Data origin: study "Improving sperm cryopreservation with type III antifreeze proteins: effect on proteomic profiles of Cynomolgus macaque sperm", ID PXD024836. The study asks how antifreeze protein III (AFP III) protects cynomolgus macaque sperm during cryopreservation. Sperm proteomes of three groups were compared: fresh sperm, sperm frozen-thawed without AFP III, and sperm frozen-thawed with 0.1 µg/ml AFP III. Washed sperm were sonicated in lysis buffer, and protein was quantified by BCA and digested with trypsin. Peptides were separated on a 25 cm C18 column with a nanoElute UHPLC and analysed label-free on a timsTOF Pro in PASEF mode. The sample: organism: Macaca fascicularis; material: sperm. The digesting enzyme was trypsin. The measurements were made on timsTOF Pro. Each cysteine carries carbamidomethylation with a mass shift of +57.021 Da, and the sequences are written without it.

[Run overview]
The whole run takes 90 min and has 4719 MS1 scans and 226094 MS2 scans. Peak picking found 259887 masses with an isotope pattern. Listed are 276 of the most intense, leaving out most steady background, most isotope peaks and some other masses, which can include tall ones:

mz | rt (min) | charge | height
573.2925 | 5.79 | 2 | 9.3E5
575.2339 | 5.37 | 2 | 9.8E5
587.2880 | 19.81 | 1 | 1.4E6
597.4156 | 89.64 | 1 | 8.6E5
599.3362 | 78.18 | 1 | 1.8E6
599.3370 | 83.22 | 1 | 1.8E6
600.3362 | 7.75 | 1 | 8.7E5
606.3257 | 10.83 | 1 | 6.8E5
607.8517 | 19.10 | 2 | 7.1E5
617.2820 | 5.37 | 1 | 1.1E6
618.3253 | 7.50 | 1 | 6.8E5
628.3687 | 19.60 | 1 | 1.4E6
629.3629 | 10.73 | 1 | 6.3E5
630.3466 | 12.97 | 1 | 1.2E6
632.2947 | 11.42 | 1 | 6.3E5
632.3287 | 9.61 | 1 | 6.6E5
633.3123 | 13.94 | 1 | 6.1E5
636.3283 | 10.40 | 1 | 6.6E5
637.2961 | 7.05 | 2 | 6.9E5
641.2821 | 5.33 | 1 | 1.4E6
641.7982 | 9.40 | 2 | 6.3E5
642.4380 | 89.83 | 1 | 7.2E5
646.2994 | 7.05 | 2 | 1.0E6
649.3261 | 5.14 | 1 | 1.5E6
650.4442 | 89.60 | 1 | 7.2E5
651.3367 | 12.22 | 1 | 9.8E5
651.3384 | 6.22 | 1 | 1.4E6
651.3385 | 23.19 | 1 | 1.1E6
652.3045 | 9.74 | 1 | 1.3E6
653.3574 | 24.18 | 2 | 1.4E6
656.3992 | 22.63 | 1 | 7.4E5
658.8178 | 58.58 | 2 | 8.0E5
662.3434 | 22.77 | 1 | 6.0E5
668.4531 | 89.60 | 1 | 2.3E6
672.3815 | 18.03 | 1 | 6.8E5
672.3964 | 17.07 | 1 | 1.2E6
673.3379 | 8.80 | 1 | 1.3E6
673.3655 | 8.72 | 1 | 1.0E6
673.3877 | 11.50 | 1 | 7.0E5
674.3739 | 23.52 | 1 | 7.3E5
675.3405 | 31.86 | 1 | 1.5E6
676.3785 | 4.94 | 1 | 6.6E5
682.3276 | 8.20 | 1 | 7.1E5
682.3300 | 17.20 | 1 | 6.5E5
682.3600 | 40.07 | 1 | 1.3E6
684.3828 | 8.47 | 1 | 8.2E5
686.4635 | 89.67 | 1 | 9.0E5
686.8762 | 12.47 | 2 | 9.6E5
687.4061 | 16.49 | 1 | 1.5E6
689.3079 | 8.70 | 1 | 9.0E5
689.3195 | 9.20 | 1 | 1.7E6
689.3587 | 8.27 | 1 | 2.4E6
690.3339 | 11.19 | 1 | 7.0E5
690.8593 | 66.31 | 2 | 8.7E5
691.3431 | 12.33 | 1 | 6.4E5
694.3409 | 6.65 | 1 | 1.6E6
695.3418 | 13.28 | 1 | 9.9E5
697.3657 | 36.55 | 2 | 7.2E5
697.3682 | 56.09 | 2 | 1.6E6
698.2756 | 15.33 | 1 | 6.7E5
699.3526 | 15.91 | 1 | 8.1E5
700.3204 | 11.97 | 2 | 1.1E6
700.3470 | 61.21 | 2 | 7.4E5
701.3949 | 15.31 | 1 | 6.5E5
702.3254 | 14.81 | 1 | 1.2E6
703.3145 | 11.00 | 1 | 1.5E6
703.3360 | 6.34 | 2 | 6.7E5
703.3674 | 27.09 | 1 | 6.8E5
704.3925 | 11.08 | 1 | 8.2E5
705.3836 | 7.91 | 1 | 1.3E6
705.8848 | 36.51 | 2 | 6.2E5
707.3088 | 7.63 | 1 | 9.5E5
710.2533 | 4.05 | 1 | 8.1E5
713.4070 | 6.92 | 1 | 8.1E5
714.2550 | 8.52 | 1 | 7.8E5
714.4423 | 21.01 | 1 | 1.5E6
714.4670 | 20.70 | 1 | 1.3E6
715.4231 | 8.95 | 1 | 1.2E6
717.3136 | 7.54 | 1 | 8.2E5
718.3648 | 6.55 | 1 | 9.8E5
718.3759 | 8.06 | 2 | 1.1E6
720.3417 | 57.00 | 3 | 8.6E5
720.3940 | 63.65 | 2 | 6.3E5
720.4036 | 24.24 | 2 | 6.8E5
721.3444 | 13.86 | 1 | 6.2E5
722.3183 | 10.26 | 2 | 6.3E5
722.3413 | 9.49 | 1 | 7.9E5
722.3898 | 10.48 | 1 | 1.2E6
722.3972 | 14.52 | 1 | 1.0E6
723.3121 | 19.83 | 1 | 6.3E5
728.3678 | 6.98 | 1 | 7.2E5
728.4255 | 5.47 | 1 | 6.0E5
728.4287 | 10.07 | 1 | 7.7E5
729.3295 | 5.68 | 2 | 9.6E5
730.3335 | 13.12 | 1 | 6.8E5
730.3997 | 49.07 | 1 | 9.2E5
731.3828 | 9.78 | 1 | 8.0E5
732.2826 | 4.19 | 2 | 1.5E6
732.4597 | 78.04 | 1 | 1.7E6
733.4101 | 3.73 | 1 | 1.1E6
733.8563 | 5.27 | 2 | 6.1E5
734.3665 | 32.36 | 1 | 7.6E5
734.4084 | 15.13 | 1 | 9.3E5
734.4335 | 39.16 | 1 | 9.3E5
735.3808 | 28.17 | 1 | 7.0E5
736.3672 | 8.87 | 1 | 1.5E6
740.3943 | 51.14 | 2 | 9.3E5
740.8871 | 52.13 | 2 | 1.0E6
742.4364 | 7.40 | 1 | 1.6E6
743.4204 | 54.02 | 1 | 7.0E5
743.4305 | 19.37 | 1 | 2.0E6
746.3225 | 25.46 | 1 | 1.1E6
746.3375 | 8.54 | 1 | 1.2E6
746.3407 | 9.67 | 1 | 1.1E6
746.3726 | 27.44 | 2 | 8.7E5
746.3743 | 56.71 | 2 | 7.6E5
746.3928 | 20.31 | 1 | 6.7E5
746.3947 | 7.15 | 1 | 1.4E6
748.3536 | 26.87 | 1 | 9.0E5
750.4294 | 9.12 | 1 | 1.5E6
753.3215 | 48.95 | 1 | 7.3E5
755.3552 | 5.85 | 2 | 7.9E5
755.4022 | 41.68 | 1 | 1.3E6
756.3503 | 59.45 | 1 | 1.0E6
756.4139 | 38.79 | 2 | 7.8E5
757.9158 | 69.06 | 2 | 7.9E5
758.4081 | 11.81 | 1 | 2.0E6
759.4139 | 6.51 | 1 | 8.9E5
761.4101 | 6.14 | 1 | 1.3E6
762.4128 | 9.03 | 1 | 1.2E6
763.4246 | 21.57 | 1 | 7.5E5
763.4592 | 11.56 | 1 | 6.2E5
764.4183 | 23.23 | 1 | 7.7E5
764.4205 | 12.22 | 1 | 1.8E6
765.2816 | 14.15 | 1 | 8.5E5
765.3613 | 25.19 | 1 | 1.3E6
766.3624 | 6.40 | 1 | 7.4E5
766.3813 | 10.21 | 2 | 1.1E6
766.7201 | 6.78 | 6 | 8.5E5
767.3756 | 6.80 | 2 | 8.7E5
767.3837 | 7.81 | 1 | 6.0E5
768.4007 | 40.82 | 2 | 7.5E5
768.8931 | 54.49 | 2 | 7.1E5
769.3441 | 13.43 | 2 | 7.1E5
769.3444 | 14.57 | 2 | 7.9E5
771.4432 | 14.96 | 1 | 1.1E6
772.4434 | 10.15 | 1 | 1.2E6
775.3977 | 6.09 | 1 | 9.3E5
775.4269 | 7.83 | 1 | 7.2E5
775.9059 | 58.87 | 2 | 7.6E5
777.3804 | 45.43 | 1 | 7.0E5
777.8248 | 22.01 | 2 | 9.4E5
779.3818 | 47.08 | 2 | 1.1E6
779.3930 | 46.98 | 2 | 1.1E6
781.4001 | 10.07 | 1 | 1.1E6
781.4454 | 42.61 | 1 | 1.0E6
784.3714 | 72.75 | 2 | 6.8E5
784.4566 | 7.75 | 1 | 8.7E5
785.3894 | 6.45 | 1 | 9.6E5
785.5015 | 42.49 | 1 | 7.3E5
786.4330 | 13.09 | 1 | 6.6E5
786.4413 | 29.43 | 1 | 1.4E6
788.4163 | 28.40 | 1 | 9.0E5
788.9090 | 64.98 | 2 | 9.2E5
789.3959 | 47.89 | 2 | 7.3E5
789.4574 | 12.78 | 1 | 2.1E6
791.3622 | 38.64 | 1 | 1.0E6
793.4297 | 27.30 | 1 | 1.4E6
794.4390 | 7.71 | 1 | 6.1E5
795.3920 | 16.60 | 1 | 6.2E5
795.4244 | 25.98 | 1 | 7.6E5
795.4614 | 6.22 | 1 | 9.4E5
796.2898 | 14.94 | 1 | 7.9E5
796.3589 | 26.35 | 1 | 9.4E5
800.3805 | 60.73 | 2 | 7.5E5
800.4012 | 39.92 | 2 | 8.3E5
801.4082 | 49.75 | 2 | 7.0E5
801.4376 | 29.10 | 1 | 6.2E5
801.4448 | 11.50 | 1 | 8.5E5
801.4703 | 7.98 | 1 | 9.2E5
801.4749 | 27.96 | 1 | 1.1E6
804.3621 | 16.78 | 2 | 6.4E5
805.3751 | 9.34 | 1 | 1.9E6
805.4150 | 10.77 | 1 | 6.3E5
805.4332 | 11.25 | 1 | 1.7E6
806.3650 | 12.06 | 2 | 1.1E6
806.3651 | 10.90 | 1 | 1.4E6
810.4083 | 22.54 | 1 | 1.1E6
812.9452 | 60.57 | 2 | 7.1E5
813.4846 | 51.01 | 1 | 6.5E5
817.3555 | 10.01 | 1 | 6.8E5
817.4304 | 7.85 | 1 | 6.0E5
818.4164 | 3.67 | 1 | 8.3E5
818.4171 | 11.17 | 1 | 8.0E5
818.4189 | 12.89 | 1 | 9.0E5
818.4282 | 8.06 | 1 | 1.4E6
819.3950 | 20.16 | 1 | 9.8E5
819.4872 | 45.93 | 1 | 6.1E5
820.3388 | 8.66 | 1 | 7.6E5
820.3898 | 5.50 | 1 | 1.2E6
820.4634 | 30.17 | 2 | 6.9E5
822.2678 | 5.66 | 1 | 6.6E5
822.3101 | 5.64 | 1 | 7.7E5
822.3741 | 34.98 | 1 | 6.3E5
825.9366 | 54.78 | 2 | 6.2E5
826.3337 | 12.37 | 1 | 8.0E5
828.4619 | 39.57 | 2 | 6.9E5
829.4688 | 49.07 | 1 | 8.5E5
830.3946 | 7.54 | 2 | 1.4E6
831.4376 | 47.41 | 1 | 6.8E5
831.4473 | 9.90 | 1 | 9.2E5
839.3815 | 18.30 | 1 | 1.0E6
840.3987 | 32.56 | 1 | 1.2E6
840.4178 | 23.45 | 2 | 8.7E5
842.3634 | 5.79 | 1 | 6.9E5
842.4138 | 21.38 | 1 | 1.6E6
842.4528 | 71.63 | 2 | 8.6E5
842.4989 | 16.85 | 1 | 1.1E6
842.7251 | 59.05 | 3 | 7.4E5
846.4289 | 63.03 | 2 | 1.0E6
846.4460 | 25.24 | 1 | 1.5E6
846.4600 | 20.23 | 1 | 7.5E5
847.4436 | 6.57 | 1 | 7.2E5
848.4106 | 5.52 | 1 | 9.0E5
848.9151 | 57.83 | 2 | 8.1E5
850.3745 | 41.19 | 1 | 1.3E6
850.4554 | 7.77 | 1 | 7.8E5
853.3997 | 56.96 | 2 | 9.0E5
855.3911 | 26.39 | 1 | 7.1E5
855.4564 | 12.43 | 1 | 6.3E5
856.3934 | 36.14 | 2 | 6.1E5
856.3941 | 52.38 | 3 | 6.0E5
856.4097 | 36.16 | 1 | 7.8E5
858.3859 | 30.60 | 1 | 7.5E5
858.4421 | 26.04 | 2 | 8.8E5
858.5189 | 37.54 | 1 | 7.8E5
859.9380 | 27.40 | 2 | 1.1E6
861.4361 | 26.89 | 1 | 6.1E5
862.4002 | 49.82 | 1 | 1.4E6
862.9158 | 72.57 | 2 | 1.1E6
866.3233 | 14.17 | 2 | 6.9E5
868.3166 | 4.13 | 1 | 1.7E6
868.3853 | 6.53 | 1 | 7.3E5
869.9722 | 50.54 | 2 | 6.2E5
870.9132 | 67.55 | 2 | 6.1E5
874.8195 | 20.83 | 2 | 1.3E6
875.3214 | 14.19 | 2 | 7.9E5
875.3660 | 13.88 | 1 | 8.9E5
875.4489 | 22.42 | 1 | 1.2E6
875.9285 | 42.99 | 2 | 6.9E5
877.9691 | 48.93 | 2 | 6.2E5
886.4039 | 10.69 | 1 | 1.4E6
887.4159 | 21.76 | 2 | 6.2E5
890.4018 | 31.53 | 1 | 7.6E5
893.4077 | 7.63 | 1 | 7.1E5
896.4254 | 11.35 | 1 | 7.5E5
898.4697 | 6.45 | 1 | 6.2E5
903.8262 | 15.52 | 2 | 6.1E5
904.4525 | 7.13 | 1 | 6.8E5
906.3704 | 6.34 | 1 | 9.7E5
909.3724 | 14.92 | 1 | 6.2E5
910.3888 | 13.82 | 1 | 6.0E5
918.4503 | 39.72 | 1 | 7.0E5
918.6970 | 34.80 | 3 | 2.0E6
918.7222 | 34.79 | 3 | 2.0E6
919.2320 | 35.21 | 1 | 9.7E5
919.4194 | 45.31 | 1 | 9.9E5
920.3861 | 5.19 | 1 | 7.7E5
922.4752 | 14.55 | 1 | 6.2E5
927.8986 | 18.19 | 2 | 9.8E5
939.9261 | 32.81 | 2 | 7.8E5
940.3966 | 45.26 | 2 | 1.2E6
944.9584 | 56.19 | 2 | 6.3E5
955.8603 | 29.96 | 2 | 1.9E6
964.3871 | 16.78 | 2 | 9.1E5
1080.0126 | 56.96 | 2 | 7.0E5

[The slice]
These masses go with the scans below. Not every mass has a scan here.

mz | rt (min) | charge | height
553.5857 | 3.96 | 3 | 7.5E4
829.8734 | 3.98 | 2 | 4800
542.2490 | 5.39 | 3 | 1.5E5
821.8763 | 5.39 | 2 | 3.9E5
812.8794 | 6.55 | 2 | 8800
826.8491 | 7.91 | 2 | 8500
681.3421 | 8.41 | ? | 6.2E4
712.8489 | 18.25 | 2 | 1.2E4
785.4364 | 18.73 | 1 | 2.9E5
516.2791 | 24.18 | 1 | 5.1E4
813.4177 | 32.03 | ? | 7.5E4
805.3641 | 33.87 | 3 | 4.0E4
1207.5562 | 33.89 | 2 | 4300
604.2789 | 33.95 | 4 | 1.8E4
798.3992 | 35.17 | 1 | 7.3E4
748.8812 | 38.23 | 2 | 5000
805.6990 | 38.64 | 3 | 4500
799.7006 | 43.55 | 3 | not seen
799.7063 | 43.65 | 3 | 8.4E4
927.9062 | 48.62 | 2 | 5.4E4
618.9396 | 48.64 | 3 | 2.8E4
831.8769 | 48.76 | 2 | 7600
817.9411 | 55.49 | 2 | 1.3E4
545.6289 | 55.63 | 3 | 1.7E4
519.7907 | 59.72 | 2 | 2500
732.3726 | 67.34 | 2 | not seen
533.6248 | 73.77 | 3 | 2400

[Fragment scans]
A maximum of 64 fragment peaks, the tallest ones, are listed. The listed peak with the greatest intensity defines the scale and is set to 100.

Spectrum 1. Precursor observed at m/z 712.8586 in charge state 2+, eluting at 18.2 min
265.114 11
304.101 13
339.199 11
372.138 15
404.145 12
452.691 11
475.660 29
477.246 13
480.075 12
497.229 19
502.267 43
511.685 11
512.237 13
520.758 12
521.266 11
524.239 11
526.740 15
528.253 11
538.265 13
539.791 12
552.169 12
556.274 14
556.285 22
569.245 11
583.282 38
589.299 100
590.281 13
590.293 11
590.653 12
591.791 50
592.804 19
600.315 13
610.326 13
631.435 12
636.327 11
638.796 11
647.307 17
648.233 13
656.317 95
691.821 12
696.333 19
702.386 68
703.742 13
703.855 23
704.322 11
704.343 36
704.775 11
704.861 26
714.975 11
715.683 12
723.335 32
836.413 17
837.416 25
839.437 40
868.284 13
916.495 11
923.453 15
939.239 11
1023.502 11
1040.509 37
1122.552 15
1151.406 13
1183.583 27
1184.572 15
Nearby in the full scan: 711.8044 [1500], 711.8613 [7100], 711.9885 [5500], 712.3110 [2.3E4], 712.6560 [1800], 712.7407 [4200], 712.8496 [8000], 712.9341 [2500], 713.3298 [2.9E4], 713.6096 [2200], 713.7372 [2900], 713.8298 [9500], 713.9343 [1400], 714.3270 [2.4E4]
Assignments: y5 (502.267), y6 +S (589.299), y7 +I (702.386), y8 +H (839.437), y9 2+ +N (477.246), y10 +S (1040.509), y10 2+ (520.758), y11 2+ +A (556.285), y12 2+ +A (591.791), y13 2+ +E (656.317), b7 (723.335), b8 +I (836.413), b9 +S (923.453), b12 +AGA (1122.552), y10-NH3 (1023.502), y10-NH3 2+ (512.237), y12-NH3 2+ (583.282), y13-H2O 2+ (647.307), b6-NH3 (569.245), prec-H2O 2+ (703.855), prec-NH3 2+ (704.343)
Top hit: IEAASNHISAGAQR
Estimated probability: 99%
Close rivals: none in contention

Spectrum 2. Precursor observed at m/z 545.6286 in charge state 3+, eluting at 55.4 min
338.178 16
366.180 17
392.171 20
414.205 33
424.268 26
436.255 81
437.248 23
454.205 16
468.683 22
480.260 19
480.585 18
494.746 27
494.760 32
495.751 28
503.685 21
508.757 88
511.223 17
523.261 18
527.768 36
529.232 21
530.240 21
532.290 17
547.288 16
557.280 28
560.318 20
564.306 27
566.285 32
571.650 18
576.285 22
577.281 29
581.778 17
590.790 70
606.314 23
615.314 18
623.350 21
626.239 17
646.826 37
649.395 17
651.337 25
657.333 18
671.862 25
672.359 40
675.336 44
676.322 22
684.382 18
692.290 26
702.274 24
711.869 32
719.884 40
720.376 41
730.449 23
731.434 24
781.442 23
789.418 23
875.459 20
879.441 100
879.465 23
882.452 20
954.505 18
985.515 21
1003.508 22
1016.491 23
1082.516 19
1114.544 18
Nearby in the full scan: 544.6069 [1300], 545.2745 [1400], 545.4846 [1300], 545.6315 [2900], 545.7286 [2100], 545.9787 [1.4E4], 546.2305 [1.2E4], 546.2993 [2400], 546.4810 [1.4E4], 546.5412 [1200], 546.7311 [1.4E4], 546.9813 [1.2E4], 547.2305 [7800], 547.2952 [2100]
Assignments: y4 (560.318), y5 +D (675.336), y5 2+ (338.178), y7 +SL (875.459), y8 +Q (1003.508), y9 2+ +Q (566.285), y12 2+ +PPL (719.884), y12 3+ (480.260), y5-H2O (657.333), y8-H2O (985.515), y9-NH3 (1114.544), y9-H2O 2+ (557.280)
Top hit: PVPPLQQSLDHYLK
Estimated probability: 90%
Close rivals: none in contention

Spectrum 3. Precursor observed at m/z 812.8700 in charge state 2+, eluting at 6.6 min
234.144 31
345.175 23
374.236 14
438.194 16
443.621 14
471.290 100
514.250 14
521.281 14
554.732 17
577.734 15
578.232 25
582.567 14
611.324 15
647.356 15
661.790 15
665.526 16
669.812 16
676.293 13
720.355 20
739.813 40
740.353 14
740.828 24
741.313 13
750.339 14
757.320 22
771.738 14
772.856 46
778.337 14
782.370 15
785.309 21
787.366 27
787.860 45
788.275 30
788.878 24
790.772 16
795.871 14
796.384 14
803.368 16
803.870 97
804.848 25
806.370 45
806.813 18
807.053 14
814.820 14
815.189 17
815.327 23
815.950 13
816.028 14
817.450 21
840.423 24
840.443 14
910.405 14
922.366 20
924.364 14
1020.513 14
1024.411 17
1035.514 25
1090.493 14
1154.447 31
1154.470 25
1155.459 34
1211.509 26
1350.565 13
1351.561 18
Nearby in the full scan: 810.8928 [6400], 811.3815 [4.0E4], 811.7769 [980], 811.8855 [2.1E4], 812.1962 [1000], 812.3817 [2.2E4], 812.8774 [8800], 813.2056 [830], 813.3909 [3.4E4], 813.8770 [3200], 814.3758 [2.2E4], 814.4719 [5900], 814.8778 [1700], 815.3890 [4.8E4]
Assignments: no ion series assigned
Top hit: unassigned

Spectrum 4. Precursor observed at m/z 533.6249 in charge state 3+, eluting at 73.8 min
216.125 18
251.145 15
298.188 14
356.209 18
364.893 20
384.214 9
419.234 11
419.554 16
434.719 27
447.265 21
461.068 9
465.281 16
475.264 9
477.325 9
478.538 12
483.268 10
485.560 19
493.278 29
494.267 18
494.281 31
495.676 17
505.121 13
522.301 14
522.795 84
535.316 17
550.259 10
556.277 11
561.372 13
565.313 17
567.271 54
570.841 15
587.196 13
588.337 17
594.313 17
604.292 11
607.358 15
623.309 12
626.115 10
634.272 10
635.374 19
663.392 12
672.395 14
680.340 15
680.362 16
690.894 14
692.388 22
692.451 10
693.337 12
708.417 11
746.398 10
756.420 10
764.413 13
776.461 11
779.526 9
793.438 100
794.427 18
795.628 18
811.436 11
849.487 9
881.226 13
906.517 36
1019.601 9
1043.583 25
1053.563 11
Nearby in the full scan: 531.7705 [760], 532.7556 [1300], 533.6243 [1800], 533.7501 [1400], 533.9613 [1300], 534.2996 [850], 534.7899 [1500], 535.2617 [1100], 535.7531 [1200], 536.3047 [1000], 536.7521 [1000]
Assignments: y5 (567.271), y6 +I (680.362), y7 +I (793.438), y8 +L (906.517), y9 +H (1043.583), y9 2+ (522.301), y11 2+ +LI (635.374), y13 2+ +EE (764.413), b6 (693.337), y5-NH3 (550.259), y12-H2O 2+ (690.894)
Top hit: AEELIHLIIGEFSK
Estimated probability: 99%
Close rivals: none in contention

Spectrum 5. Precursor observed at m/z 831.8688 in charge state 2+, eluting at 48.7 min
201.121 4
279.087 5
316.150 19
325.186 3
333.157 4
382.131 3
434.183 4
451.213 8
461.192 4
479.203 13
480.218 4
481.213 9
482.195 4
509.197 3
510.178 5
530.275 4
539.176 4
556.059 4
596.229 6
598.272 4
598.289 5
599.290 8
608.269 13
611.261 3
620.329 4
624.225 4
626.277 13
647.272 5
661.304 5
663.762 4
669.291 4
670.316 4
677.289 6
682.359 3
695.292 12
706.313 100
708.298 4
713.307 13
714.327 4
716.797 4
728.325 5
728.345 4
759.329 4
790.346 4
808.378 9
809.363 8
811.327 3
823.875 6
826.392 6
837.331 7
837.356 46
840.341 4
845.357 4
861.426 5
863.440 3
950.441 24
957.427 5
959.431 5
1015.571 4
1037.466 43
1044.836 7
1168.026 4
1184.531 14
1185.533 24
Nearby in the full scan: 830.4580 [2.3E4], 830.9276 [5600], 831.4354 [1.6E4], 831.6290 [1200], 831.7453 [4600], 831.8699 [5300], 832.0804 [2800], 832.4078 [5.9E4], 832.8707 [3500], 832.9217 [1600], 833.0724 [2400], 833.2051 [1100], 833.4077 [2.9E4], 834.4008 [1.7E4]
Assignments: y7 (706.313), y8 +M (837.356), y9 +I (950.441), y10 +S (1037.466), y11 +F (1184.531), b2 +TV (201.121), b3 +D (316.150), b4 +Y (479.203), b5 +F (626.277), b6 +S (713.307), b7 +I (826.392), b8 +M (957.427), b4-H2O (461.192), b5-H2O (608.269), b6-H2O (695.292), b7-H2O (808.378), a4 (451.213)
Top hit: TVDYFSIMPSGCASK
Estimated probability: 99%
Close rivals: none in contention

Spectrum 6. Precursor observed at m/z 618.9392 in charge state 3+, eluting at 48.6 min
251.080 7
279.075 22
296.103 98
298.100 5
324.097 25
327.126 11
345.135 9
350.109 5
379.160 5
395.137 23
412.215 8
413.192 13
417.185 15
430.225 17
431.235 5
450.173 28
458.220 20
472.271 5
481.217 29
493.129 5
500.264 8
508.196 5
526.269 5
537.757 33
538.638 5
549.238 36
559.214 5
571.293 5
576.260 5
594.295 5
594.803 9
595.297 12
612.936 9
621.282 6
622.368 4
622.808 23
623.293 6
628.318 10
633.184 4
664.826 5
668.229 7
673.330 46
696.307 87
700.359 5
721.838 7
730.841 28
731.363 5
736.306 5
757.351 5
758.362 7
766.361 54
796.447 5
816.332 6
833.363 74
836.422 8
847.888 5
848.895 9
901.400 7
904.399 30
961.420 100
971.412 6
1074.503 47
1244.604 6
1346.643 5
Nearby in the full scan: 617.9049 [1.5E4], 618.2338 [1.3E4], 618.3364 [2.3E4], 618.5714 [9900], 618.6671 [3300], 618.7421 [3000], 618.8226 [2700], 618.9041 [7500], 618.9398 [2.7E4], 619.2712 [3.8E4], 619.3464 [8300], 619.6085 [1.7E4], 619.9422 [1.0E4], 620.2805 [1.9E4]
Assignments: y3 +CDR (450.173), y4 +V (549.238), y5 +F (696.307), y6 +H (833.363), y6 2+ (417.185), y7 +A (904.399), y8 +G (961.420), y8 2+ (481.217), y9 +L (1074.503), y9 2+ (537.757), y10 2+ +L (594.295), y11 +G (1244.604), y11 2+ (622.808), y12 2+ +T (673.330), y13 2+ +D (730.841), y14 2+ +A (766.361), y15 2+ +Y (847.888), b2 +CY (324.097), b3 +A (395.137), b6 +DTG (668.229), y6-NH3 (816.332), y12-NH3 2+ (664.826), y13-H2O 2+ (721.838), y14-H2O 2+ (757.351), a2 (296.103), prec-H2O 3+ (612.936), int. ADTG (345.135), int. GAHF (413.192)
Top hit: CYADTGLLGAHFVCDR
Estimated probability: 99%
Close rivals: none in contention

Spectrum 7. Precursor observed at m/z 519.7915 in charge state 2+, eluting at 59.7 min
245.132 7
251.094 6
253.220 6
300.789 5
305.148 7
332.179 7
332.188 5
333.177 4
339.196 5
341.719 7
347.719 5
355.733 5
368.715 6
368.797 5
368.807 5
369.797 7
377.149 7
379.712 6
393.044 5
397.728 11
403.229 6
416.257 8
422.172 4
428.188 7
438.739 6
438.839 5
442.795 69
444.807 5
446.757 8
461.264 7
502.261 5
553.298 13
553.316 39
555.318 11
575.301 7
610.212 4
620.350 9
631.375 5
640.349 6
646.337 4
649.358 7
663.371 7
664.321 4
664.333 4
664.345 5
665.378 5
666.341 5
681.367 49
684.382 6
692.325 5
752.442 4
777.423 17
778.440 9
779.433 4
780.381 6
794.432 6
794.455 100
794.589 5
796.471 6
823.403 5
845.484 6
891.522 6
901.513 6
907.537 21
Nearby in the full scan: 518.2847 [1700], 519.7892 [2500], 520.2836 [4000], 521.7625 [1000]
Assignments: y3 +QIR (416.257), y4 +H (553.316), y5 +Q (681.367), y6 +L (794.455), y6 2+ (397.728), y7 +L (907.537), b2 +ML (245.132), y5-NH3 (664.345), y6-NH3 (777.423)
Top hit: MLLQHQIR
Estimated probability: 99%
Close rivals: none in contention

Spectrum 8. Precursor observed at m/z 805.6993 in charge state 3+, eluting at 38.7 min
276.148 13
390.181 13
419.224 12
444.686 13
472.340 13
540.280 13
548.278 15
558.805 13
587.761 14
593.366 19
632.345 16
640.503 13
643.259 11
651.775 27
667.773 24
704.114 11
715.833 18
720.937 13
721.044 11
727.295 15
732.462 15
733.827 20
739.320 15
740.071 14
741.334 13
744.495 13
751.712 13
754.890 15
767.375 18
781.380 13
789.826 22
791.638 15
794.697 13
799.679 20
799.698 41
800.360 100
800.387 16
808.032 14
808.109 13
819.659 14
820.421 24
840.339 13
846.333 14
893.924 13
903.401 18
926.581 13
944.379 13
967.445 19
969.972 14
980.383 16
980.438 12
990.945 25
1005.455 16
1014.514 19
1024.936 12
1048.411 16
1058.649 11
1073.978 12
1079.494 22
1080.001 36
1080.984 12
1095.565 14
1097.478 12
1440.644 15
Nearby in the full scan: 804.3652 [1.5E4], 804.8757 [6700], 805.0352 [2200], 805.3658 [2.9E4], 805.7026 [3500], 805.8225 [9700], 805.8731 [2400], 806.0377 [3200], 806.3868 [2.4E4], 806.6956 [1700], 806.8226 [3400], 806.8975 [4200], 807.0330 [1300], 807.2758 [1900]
Assignments: y5 (632.345), y7 +TS (820.421), y9 +FQ (1095.565), y9 2+ (548.278), y18 2+ (1079.494), b11-H2O 2+ (651.775), b13-NH3 2+ (789.826), b14-NH3 2+ (840.339), prec-H2O 3+ (799.698), y18 2+ isotope (1080.001)
Top hit: QEN[+0.9840]AVSHHTWEFQTSNPVFR
Estimated probability: 20%
Close rivals: QENAVSHHTWEFQ[+0.9840]TSNPVFR [10%]

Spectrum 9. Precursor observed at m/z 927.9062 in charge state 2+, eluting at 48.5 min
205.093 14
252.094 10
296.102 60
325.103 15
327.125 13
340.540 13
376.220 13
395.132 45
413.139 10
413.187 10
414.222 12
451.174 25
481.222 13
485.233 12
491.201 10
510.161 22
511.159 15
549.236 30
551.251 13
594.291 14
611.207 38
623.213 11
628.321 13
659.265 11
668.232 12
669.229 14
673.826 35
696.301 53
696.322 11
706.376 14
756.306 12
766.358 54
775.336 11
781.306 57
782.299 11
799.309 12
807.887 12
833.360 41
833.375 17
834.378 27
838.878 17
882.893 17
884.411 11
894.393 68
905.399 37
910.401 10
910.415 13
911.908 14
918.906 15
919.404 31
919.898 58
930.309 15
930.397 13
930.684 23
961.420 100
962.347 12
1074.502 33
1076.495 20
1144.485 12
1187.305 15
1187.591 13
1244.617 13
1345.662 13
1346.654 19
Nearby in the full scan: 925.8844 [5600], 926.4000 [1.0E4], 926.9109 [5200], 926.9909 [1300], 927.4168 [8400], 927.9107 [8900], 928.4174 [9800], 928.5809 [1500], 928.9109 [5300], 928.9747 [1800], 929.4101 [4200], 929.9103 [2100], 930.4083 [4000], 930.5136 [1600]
Same neutral mass as scan 6, in a different charge state and at about the same time. Shared peaks include that scan's y5, y6, y8, y8 2+, y9, y10 2+, y11 and y14 2+.
Assignments: y4 (549.236), y5 +F (696.322), y6 +H (833.375), y8 +GA (961.420), y8 2+ (481.222), y9 +L (1074.502), y10 +L (1187.591), y10 2+ (594.291), y11 +G (1244.617), y12 +T (1345.662), y14 2+ +AD (766.358), b3 +CYA (395.132), b4 +D (510.161), b5 +T (611.207), b6 +G (668.232), b7 +L (781.306), b8 +L (894.393), y15-H2O 2+ (838.878), a2 (296.102), prec-H2O 2+ (918.906), prec-NH3 2+ (919.404), int. GAHF (413.187), prec-NH3 2+ isotope (919.898), y12 isotope (1346.654)
Top hit: CYADTGLLGAHFVCDR
Estimated probability: 99%
Close rivals: none in contention

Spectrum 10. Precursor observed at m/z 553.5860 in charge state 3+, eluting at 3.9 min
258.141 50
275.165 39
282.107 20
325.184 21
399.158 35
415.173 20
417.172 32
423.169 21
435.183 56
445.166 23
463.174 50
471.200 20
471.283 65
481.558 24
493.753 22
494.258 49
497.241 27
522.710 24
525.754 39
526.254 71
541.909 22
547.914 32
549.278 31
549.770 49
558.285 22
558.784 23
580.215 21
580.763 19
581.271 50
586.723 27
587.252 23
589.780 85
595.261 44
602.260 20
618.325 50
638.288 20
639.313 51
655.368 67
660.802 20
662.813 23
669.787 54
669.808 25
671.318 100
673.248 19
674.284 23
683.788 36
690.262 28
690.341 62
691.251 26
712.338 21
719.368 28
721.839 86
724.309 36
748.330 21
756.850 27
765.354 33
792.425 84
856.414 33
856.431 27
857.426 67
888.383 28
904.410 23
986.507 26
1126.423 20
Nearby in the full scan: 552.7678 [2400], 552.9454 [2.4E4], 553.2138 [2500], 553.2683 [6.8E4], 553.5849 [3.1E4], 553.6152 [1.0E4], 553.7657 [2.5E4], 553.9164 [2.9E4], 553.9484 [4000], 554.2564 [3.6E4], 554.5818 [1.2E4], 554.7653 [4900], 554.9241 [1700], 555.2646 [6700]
Assignments: y2 +QK (275.165), y4 +PV (471.283), y5 +M[+15.9949] (618.325), y6 +T (719.368), y7 +H (856.431), y8 2+ +H (497.241), y9 2+ +G (525.754), y10 2+ +Q (589.780), y11 2+ +Y (671.318), y12 2+ +T (721.839), y12 3+ (481.558), y13 2+ +S (765.354), y2-NH3 (258.141), y6-CH4SO (655.368), y7-CH4SO (792.425), y9-CH4SO (986.507), y10-NH3 2+ (581.271), y11-CH4SO 2+ (639.313), y11-NH3 2+ (662.813), y13-NH3 2+ (756.850), b4-H2O (463.174), b12-H2O 2+ (683.788), b13-NH3 2+ (748.330), prec-NH3 3+ (547.914), int. PVQ (325.184)
Top hit: ESTYQGHHTM[+15.9949]PVQK
Estimated probability: 99%
Close rivals: none in contention

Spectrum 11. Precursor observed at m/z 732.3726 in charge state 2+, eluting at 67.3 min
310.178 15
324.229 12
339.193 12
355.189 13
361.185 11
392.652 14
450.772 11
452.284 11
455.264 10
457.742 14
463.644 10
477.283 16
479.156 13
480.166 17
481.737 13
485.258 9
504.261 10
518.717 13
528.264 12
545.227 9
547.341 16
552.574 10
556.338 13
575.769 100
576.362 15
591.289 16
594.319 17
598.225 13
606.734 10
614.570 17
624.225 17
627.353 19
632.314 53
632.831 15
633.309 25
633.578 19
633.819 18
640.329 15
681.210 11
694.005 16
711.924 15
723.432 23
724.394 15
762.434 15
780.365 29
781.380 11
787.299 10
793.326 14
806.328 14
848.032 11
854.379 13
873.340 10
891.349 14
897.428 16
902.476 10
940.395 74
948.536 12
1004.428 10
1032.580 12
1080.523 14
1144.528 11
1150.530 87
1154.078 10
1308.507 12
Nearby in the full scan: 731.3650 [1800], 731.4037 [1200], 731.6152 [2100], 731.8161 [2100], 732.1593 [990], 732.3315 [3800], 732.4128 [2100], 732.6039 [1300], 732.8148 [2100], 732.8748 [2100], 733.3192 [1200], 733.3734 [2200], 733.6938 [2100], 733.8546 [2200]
Assignments: y4 (504.261), y5 +E (633.309), y6 +F (780.365), y7 +C (940.395), y9 +PL (1150.530), y9 2+ (575.769), y10 2+ +L (632.314)
Top hit: SLLPLCFEDELK
Estimated probability: 99%
Close rivals: none in contention

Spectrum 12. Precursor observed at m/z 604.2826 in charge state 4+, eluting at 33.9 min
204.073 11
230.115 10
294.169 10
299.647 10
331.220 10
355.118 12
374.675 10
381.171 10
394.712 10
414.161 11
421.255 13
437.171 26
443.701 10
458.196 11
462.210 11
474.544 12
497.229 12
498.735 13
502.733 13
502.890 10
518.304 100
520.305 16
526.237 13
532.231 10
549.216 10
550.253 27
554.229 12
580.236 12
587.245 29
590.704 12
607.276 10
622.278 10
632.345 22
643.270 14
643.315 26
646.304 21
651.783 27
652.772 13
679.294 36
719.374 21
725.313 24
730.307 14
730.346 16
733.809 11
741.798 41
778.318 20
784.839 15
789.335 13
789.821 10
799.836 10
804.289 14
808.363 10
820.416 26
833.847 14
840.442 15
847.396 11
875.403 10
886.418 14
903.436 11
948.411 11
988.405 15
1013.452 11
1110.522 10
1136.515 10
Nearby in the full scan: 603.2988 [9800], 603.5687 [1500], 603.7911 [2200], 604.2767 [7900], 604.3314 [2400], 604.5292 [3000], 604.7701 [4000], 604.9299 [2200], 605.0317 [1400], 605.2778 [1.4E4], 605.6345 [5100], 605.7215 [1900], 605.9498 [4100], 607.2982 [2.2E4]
Assignments: y3 +VFR (421.255), y4 +P (518.304), y5 +N (632.345), y6 +S (719.374), y7 +T (820.416), y13 3+ (550.253), b9 2+ (502.733), b12 2+ +WEF (733.809), b13 3+ +Q (532.231), y17-NH3 2+ (1013.452), b3-NH3 (355.118), b7-H2O 2+ (374.675), b8-NH3 2+ (443.701), b10-NH3 2+ (587.245), b11-NH3 2+ (651.783), b12-NH3 2+ (725.313), b13-NH3 2+ (789.335), a2 (230.115), int. HTWE (554.229)
Top hit: QENAVSHHTWEFQTSNPVFR
Estimated probability: 90%
Close rivals: none in contention

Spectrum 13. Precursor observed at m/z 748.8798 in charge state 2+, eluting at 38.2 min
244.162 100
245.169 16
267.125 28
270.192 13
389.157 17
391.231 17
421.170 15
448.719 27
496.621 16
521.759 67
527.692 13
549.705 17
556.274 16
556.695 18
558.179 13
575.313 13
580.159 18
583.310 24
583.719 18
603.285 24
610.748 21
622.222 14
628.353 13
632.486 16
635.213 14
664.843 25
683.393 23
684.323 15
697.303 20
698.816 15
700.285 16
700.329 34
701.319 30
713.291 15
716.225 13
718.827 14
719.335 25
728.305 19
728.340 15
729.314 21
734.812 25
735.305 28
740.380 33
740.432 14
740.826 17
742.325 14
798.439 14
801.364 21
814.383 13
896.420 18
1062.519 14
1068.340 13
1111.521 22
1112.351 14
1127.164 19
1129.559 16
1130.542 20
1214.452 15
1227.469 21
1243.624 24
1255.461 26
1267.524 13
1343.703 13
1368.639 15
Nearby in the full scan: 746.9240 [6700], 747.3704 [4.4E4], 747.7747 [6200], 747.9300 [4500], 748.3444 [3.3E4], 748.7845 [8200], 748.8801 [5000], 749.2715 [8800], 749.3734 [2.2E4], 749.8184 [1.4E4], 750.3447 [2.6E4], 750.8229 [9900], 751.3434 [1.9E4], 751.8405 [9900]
Assignments: y5 (583.310), b2 +LR (270.192), b6 (700.329), b7 +T (801.364), b9 2+ +LQ (521.759), b10 +S (1129.559), b8-H2O 2+ (448.719), b10-H2O (1111.521), b10-H2O 2+ (556.274), prec-NH3 2+ (740.380)
Top hit: LRDAEDTLQSLVH
Estimated probability: 98%
Close rivals: none in contention

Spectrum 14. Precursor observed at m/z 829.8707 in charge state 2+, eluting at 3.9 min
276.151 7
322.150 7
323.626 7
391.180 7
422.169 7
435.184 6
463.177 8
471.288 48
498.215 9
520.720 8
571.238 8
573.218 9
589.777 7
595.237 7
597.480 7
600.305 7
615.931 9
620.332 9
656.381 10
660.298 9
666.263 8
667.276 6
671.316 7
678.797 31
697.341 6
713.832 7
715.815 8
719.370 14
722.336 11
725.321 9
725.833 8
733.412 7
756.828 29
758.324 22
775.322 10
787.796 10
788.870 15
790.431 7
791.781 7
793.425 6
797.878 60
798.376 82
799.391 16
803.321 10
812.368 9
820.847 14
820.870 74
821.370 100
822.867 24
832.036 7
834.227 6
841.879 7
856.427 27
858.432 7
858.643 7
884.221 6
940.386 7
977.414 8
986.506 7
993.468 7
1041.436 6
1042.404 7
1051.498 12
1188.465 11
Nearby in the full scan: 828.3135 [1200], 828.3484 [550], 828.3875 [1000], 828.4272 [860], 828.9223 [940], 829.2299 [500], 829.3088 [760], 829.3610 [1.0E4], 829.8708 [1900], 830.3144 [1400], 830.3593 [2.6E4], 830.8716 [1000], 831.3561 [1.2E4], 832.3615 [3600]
Same neutral mass as scan 10, at another charge and at about the same time. Shared peaks include scan 10's y4, y6, y7, y10 2+ and y11 2+.
Assignments: y4 (471.288), y6 +TM[+15.9949] (719.370), y7 +H (856.427), y8 +H (993.468), y10 2+ +QG (589.777), y11 2+ +Y (671.316), b6 (666.263), b7 +H (803.321), b8 +H (940.386), b9 +T (1041.436), b10 +M[+15.9949] (1188.465), b13 2+ +PVQ (756.828), y9-CH4SO (986.506), b4-H2O (463.177), prec-CH4SO 2+ (797.878), prec-H2O 2+ (820.870), prec-NH3 2+ (821.370), prec-CH4SO 2+ isotope (798.376)
Top hit: ESTYQGHHTM[+15.9949]PVQK
Estimated probability: 99%
Close rivals: none in contention

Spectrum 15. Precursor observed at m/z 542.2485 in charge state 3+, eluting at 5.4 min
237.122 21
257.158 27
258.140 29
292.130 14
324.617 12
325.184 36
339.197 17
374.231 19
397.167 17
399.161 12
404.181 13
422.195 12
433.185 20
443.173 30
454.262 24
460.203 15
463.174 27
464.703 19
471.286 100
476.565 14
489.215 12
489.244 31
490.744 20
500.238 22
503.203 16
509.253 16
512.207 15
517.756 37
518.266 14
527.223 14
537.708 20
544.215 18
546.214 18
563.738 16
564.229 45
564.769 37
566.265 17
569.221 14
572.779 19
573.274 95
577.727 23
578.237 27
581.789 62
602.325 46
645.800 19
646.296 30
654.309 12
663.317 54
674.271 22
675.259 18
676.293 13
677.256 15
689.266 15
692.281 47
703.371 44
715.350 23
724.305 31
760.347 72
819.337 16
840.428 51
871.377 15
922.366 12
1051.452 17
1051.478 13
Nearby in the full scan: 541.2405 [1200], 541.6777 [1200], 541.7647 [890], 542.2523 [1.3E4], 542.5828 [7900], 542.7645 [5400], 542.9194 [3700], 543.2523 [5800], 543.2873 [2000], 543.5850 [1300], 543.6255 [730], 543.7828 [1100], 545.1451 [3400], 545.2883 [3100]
Assignments: y3 +VQK (374.231), y4 +P (471.286), y5 +M (602.325), y6 +T (703.371), y7 +H (840.428), y8 2+ +H (489.244), y9 2+ +G (517.756), y10 2+ +Q (581.789), y11 2+ +Y (663.317), b4 (463.174), b8 (922.366), b9 2+ +T (512.207), b10 2+ +M (577.727), y2-H2O (257.158), y2-NH3 (258.140), y4-NH3 (454.262), y10-H2O 2+ (572.779), y10-NH3 2+ (573.274), y11-H2O 2+ (654.309), b9-H2O 2+ (503.203), b10-NH3 2+ (569.221), int. PVQ (325.184), int. GHHT (433.185)
Top hit: [-18.0106]-ESTYQGHHTMPVQK
Estimated probability: 60%
Close rivals: none in contention

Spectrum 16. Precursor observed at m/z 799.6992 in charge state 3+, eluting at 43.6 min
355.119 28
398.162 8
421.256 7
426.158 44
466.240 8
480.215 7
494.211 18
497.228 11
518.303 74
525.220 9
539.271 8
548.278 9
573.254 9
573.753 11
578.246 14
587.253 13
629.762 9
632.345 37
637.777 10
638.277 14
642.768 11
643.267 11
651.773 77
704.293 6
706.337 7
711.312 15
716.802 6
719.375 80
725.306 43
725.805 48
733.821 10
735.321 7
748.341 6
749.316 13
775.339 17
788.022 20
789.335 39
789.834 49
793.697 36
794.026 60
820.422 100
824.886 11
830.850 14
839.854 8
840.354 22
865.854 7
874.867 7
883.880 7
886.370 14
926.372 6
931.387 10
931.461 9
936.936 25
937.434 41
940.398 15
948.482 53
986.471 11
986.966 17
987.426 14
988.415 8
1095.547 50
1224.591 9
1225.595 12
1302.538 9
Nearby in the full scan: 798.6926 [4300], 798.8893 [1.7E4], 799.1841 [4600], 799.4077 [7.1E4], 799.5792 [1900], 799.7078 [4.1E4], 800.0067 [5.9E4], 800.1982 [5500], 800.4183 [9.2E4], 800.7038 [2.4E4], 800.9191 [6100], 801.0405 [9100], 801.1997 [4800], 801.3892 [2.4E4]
Compared with scan 12, this peptide measures about 17.03 Da lighter. Recurring here: scan 12's y3, y4, y5, y6 and y7. Shifted by that mass, divided by the ion's charge: scan 12's b9 2+ to 494.211, b12 2+ to 725.306.
Assignments: y3 +VFR (421.256), y4 +P (518.303), y5 +N (632.345), y6 +S (719.375), y7 +T (820.422), y8 +Q (948.482), y9 +F (1095.547), y9 2+ (548.278), y10 +E (1224.591), y13 2+ +HTW (824.886), y15 2+ +SH (936.936), y16 2+ +V (986.471), b3 +[-17.0265]-QEN (355.119), b4 +A (426.158), b5 +V (525.220), b7 +SH (749.316), b8 +H (886.370), b9 +T (987.426), b9 2+ (494.211), b10 2+ +W (587.253), b11 +E (1302.538), b11 2+ (651.773), b12 2+ +F (725.306), b13 2+ +Q (789.335), b14 2+ +T (839.854), b16 2+ +SN (940.398), y8-NH3 (931.461), y9-H2O 2+ (539.271), b10-H2O 2+ (578.246), b11-H2O 2+ (642.768), b11-NH3 2+ (643.267), b12-NH3 2+ (716.802), b14-H2O 2+ (830.850), b15-NH3 2+ (874.867), b16-H2O 2+ (931.387), a4 (398.162), a5 (497.228), prec-H2O 3+ (793.697), prec-NH3 3+ (794.026), b12 2+ isotope (725.805), b13 2+ isotope (789.834), y15 2+ isotope (937.434), y16 2+ isotope (986.966), y10 isotope (1225.595)
Top hit: [-17.0265]-QENAVSHHTWEFQTSNPVFR
Estimated probability: 99%
Close rivals: none in contention

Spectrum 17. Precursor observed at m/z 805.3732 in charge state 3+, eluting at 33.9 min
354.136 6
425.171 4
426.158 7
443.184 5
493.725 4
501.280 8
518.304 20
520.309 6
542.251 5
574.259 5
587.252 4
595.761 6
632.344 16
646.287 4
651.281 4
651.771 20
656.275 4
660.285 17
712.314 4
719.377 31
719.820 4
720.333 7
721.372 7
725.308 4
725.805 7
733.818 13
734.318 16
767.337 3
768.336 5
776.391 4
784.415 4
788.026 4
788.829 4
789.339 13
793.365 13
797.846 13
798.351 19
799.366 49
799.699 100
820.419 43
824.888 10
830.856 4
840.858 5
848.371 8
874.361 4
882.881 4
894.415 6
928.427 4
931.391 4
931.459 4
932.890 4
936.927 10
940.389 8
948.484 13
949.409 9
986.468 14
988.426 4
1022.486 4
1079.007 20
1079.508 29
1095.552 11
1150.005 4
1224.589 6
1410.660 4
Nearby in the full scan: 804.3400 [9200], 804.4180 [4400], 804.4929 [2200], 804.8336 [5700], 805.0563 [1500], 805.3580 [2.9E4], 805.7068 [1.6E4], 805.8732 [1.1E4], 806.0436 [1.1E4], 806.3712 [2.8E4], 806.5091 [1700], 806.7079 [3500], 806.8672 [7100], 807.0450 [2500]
Same neutral mass as scan 12, at another charge and at about the same time. The peaks in common include that scan's b12 2+, y4, y5, y6 and y7.
Assignments: y4 (518.304), y5 +N (632.344), y6 +S (719.377), y7 +T (820.419), y8 +Q (948.484), y9 +F (1095.552), y10 +E (1224.589), y11 +W (1410.660), y13 2+ +HT (824.888), y15 2+ +SH (936.927), y16 2+ +V (986.468), y18 2+ +NA (1079.007), b4 (443.184), b5 +V (542.251), b10 2+ (595.761), b11 2+ +E (660.285), b12 2+ +F (733.818), b13 2+ +Q (797.846), b14 2+ +T (848.371), y4-NH3 (501.280), y8-NH3 (931.459), y15-NH3 2+ (928.427), b3-H2O (354.136), b4-H2O (425.171), b4-NH3 (426.158), b9-H2O 2+ (493.725), b10-NH3 2+ (587.252), b11-H2O 2+ (651.281), b11-NH3 2+ (651.771), b12-NH3 2+ (725.308), b13-NH3 2+ (789.339), b15-H2O 2+ (882.881), b16-NH3 2+ (940.389), b17-H2O 2+ (988.426), prec-H2O 3+ (799.366), prec-NH3 3+ (799.699), b12 2+ isotope (734.318), b13 2+ isotope (798.351), y18 2+ isotope (1079.508)
Top hit: QENAVSHHTWEFQTSNPVFR
Estimated probability: 99%
Close rivals: none in contention

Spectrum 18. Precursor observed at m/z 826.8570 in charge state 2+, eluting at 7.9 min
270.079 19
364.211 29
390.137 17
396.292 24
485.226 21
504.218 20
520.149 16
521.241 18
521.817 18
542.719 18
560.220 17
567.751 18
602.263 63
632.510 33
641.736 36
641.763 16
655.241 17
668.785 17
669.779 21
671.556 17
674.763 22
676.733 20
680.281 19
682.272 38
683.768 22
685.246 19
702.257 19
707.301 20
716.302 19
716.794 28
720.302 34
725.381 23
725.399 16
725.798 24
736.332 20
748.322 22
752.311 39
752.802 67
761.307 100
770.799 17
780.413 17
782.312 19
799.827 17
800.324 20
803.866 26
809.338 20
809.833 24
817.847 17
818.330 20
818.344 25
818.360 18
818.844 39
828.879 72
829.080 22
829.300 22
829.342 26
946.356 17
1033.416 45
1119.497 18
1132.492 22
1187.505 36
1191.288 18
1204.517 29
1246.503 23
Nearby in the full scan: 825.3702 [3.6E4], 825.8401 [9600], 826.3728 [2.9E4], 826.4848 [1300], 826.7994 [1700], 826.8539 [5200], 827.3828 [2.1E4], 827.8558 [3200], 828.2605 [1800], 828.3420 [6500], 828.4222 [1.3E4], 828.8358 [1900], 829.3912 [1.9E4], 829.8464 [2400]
Assignments: y5 (521.241), y11 2+ (641.763), b4 (485.226), b6 +NH (736.332), b8 +CH (1033.416), b9 +V (1132.492), b10 2+ +A (602.263), b11 2+ +C (682.272), b12 2+ +S (725.798), b13 2+ +A (761.307), b12-H2O 2+ (716.794), b13-H2O 2+ (752.311), b13-NH3 2+ (752.802), prec-H2O 2+ (817.847), prec-NH3 2+ (818.360), int. ACSA (390.137), prec-H2O 2+ isotope (818.344), prec-H2O 2+ 2nd isotope (818.844)
Top hit: LQENNHCHVACSAL
Estimated probability: 99%
Close rivals: none in contention

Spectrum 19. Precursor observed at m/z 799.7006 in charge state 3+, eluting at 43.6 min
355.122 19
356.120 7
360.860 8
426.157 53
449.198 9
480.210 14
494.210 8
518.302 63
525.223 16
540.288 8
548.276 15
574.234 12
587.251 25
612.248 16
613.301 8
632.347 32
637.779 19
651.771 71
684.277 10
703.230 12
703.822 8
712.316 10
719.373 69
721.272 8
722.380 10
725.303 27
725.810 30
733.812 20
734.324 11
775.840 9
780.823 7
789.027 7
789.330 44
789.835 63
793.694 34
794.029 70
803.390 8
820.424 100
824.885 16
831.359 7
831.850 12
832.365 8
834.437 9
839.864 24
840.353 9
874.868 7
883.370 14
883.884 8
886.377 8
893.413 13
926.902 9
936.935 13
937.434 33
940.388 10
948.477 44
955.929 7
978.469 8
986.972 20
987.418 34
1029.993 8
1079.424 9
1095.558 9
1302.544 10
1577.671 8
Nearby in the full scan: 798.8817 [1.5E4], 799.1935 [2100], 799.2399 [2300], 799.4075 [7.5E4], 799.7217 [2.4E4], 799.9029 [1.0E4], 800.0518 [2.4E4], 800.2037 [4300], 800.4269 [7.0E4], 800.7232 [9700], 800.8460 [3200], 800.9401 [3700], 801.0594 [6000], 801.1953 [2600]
Same precursor as scan 16 and at about the same time. The peaks in common include that scan's y5, y6, y7, y8, y9, y9 2+, y13 2+ and y15 2+.
Assignments: y4 (518.302), y5 +N (632.347), y6 +S (719.373), y7 +T (820.424), y8 +Q (948.477), y9 +F (1095.558), y9 2+ (548.276), y13 2+ (824.885), y14 2+ +H (893.413), y15 2+ +S (936.935), b3 +[-17.0265]-QEN (355.122), b4 +A (426.157), b5 +V (525.223), b6 +S (612.248), b8 +HH (886.377), b9 +T (987.418), b9 2+ (494.210), b10 2+ +W (587.251), b11 +E (1302.544), b11 2+ (651.771), b12 2+ +F (725.303), b13 +Q (1577.671), b13 2+ (789.330), b14 2+ +T (839.864), b15 2+ +S (883.370), b16 2+ +N (940.388), y7-NH3 (803.390), b13-NH3 2+ (780.823), b15-NH3 2+ (874.868), prec-H2O 3+ (793.694), prec-NH3 3+ (794.029), b12 2+ isotope (725.810), b13 2+ isotope (789.835)
Top hit: [-17.0265]-QENAVSHHTWEFQTSNPVFR
Estimated probability: 99%
Close rivals: none in contention

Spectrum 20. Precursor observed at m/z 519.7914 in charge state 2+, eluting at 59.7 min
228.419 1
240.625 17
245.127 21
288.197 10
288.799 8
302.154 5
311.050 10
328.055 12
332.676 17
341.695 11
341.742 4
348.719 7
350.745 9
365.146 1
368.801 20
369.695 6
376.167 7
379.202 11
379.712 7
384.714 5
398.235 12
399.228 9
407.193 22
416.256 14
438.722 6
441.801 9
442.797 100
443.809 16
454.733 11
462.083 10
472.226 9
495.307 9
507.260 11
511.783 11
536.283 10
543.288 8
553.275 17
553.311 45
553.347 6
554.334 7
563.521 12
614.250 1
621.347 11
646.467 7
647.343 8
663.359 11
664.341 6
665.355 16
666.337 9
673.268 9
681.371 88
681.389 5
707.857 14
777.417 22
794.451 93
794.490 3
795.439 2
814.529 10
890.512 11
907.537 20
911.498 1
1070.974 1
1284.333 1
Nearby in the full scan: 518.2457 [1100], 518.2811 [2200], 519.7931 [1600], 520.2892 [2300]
Same precursor as scan 7 and at about the same time. Shared peaks include that scan's b2, y3, y4, y5, y6 and y7.
Assignments: y2 +IR (288.197), y3 +Q (416.256), y4 +H (553.311), y5 +Q (681.371), y6 +L (794.451), y7 +L (907.537), b2 +ML (245.127), y3-NH3 (399.228), y4-NH3 (536.283), y5-NH3 (664.341), y5-NH3 2+ (332.676), y6-NH3 (777.417), y7-NH3 (890.512), int. LQH (379.202), int. LQHQ (507.260)
Top hit: MLLQHQIR
Estimated probability: 99%
Close rivals: none in contention

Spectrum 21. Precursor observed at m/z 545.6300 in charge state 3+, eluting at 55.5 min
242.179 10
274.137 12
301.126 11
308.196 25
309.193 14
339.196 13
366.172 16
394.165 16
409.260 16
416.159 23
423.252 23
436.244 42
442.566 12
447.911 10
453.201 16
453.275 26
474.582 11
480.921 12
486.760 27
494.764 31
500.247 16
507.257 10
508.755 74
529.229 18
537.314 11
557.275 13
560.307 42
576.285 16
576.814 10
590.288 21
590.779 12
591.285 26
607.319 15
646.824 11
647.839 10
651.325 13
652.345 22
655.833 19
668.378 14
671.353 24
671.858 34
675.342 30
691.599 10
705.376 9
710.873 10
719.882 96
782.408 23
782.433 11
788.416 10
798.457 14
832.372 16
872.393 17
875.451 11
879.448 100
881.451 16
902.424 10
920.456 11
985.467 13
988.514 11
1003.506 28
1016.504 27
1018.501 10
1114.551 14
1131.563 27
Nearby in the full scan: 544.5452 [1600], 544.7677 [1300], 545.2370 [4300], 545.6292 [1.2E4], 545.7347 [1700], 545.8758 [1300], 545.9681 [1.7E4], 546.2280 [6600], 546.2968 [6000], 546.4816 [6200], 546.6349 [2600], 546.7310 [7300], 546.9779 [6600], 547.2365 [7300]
The same precursor as scan 2 and at about the same time. The peaks in common include that scan's y4, y5, y7, y8 and y12 2+.
Assignments: y3 +YLK (423.252), y4 +H (560.307), y5 +D (675.342), y6 +L (788.416), y7 +S (875.451), y8 +Q (1003.506), y9 +Q (1131.563), y11 2+ +PL (671.353), y12 2+ +P (719.882), y9-NH3 (1114.551), y9-H2O 2+ (557.275), y12-H2O 2+ (710.873), int. PLQ (339.196), int. LDH (366.172), int. SLDH (453.201), y11 2+ isotope (671.858)
Top hit: PVPPLQQSLDHYLK
Estimated probability: 99%
Close rivals: none in contention

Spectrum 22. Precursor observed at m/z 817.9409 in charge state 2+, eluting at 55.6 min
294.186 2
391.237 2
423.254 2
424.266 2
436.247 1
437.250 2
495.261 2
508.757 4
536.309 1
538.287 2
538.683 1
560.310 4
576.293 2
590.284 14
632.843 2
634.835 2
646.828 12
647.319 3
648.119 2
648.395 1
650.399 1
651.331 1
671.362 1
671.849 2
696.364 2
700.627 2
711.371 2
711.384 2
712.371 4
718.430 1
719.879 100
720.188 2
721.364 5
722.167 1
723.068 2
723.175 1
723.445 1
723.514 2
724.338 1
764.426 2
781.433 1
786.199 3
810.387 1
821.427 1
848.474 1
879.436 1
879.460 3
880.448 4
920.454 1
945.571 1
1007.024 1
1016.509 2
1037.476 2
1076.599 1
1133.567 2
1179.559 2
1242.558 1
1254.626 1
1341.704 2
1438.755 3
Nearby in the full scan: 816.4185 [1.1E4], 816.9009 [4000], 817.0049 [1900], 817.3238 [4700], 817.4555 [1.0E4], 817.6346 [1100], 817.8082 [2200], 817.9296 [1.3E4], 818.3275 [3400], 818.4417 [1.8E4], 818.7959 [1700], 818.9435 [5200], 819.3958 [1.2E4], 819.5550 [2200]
The same neutral mass and time as scan 21, whose y3, y4, y11 2+ and y12 2+ are here too. So it is probably the same peptide, although on its own this scan gives no match.
Assignments: no ion series assigned
Top hit: no confident match

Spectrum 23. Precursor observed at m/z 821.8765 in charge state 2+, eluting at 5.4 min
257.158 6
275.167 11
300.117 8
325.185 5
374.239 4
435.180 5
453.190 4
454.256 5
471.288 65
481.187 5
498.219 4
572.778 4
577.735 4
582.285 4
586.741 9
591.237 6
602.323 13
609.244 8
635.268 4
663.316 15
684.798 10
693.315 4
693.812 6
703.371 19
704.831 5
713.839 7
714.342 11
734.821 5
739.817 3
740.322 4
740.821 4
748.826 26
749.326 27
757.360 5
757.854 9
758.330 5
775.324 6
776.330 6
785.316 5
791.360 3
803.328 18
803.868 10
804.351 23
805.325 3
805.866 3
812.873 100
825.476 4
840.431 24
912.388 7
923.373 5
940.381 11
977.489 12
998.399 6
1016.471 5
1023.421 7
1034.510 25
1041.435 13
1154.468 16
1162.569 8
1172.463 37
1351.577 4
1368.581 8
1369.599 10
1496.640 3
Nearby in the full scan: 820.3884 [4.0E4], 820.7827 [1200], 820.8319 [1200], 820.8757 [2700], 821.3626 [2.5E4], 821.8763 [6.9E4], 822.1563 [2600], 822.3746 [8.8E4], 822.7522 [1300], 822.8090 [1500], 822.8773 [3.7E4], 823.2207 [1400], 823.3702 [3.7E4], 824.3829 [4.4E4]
Relative to scan 14, this peptide measures about 15.99 Da lighter. Recurring here: scan 14's b7, b8, b9 and y4. Moved by the same mass, divided by the ion's charge: scan 14's b10 to 1172.463, b13 2+ to 748.826, y6 to 703.371, y7 to 840.431, y8 to 977.489.
Assignments: y2 +QK (275.167), y3 +V (374.239), y4 +P (471.288), y5 +M (602.323), y6 +T (703.371), y7 +H (840.431), y8 +H (977.489), y9 +G (1034.510), y10 +Q (1162.569), y11 2+ +Y (663.316), y12 2+ +T (713.839), y13 2+ +S (757.360), b4 (481.187), b5 +Q (609.244), b7 +GH (803.328), b8 +H (940.381), b9 +T (1041.435), b10 +M (1172.463), b10 2+ (586.741), b11 2+ +P (635.268), b12 +V (1368.581), b12 2+ (684.798), b13 +Q (1496.640), b13 2+ (748.826), y2-H2O (257.158), y4-NH3 (454.256), y10-H2O 2+ (572.778), y12-H2O 2+ (704.831), b3-H2O (300.117), b5-H2O (591.237), b7-H2O (785.316), b8-NH3 (923.373), b9-H2O (1023.421), b10-H2O (1154.468), b10-H2O 2+ (577.735), b12-NH3 (1351.577), b13-H2O 2+ (739.817), b13-NH3 2+ (740.322), a4 (453.190), a7 (775.324), a8 (912.388), prec-H2O 2+ (812.873), int. PVQ (325.185), y12 2+ isotope (714.342), b13-NH3 2+ isotope (740.821), b13 2+ isotope (749.326)
Top hit: ESTYQGHHTMPVQK
Estimated probability: 99%
Close rivals: none in contention

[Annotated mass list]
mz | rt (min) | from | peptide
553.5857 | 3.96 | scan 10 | ESTYQGHHTM[+15.9949]PVQK
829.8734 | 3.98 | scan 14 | ESTYQGHHTM[+15.9949]PVQK
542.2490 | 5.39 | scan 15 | [-18.0106]-ESTYQGHHTMPVQK (uncertain)
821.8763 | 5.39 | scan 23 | ESTYQGHHTMPVQK
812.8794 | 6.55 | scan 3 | unassigned
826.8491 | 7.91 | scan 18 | LQENNHCHVACSAL
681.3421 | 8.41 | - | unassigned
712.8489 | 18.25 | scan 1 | IEAASNHISAGAQR
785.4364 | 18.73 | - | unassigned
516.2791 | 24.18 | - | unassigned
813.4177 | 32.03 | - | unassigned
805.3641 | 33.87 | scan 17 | QENAVSHHTWEFQTSNPVFR
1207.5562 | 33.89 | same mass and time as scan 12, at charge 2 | QENAVSHHTWEFQTSNPVFR
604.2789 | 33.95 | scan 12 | QENAVSHHTWEFQTSNPVFR
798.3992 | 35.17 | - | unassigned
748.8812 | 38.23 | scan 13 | LRDAEDTLQSLVH
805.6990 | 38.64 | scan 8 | QEN[+0.9840]AVSHHTWEFQTSNPVFR (only a guess)
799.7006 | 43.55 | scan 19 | [-17.0265]-QENAVSHHTWEFQTSNPVFR
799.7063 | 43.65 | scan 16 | [-17.0265]-QENAVSHHTWEFQTSNPVFR
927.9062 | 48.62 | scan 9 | CYADTGLLGAHFVCDR
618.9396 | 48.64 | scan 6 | CYADTGLLGAHFVCDR
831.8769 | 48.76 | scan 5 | TVDYFSIMPSGCASK
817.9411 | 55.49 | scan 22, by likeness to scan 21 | PVPPLQQSLDHYLK
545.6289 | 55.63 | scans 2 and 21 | PVPPLQQSLDHYLK
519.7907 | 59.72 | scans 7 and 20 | MLLQHQIR
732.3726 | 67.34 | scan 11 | SLLPLCFEDELK
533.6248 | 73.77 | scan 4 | AEELIHLIIGEFSK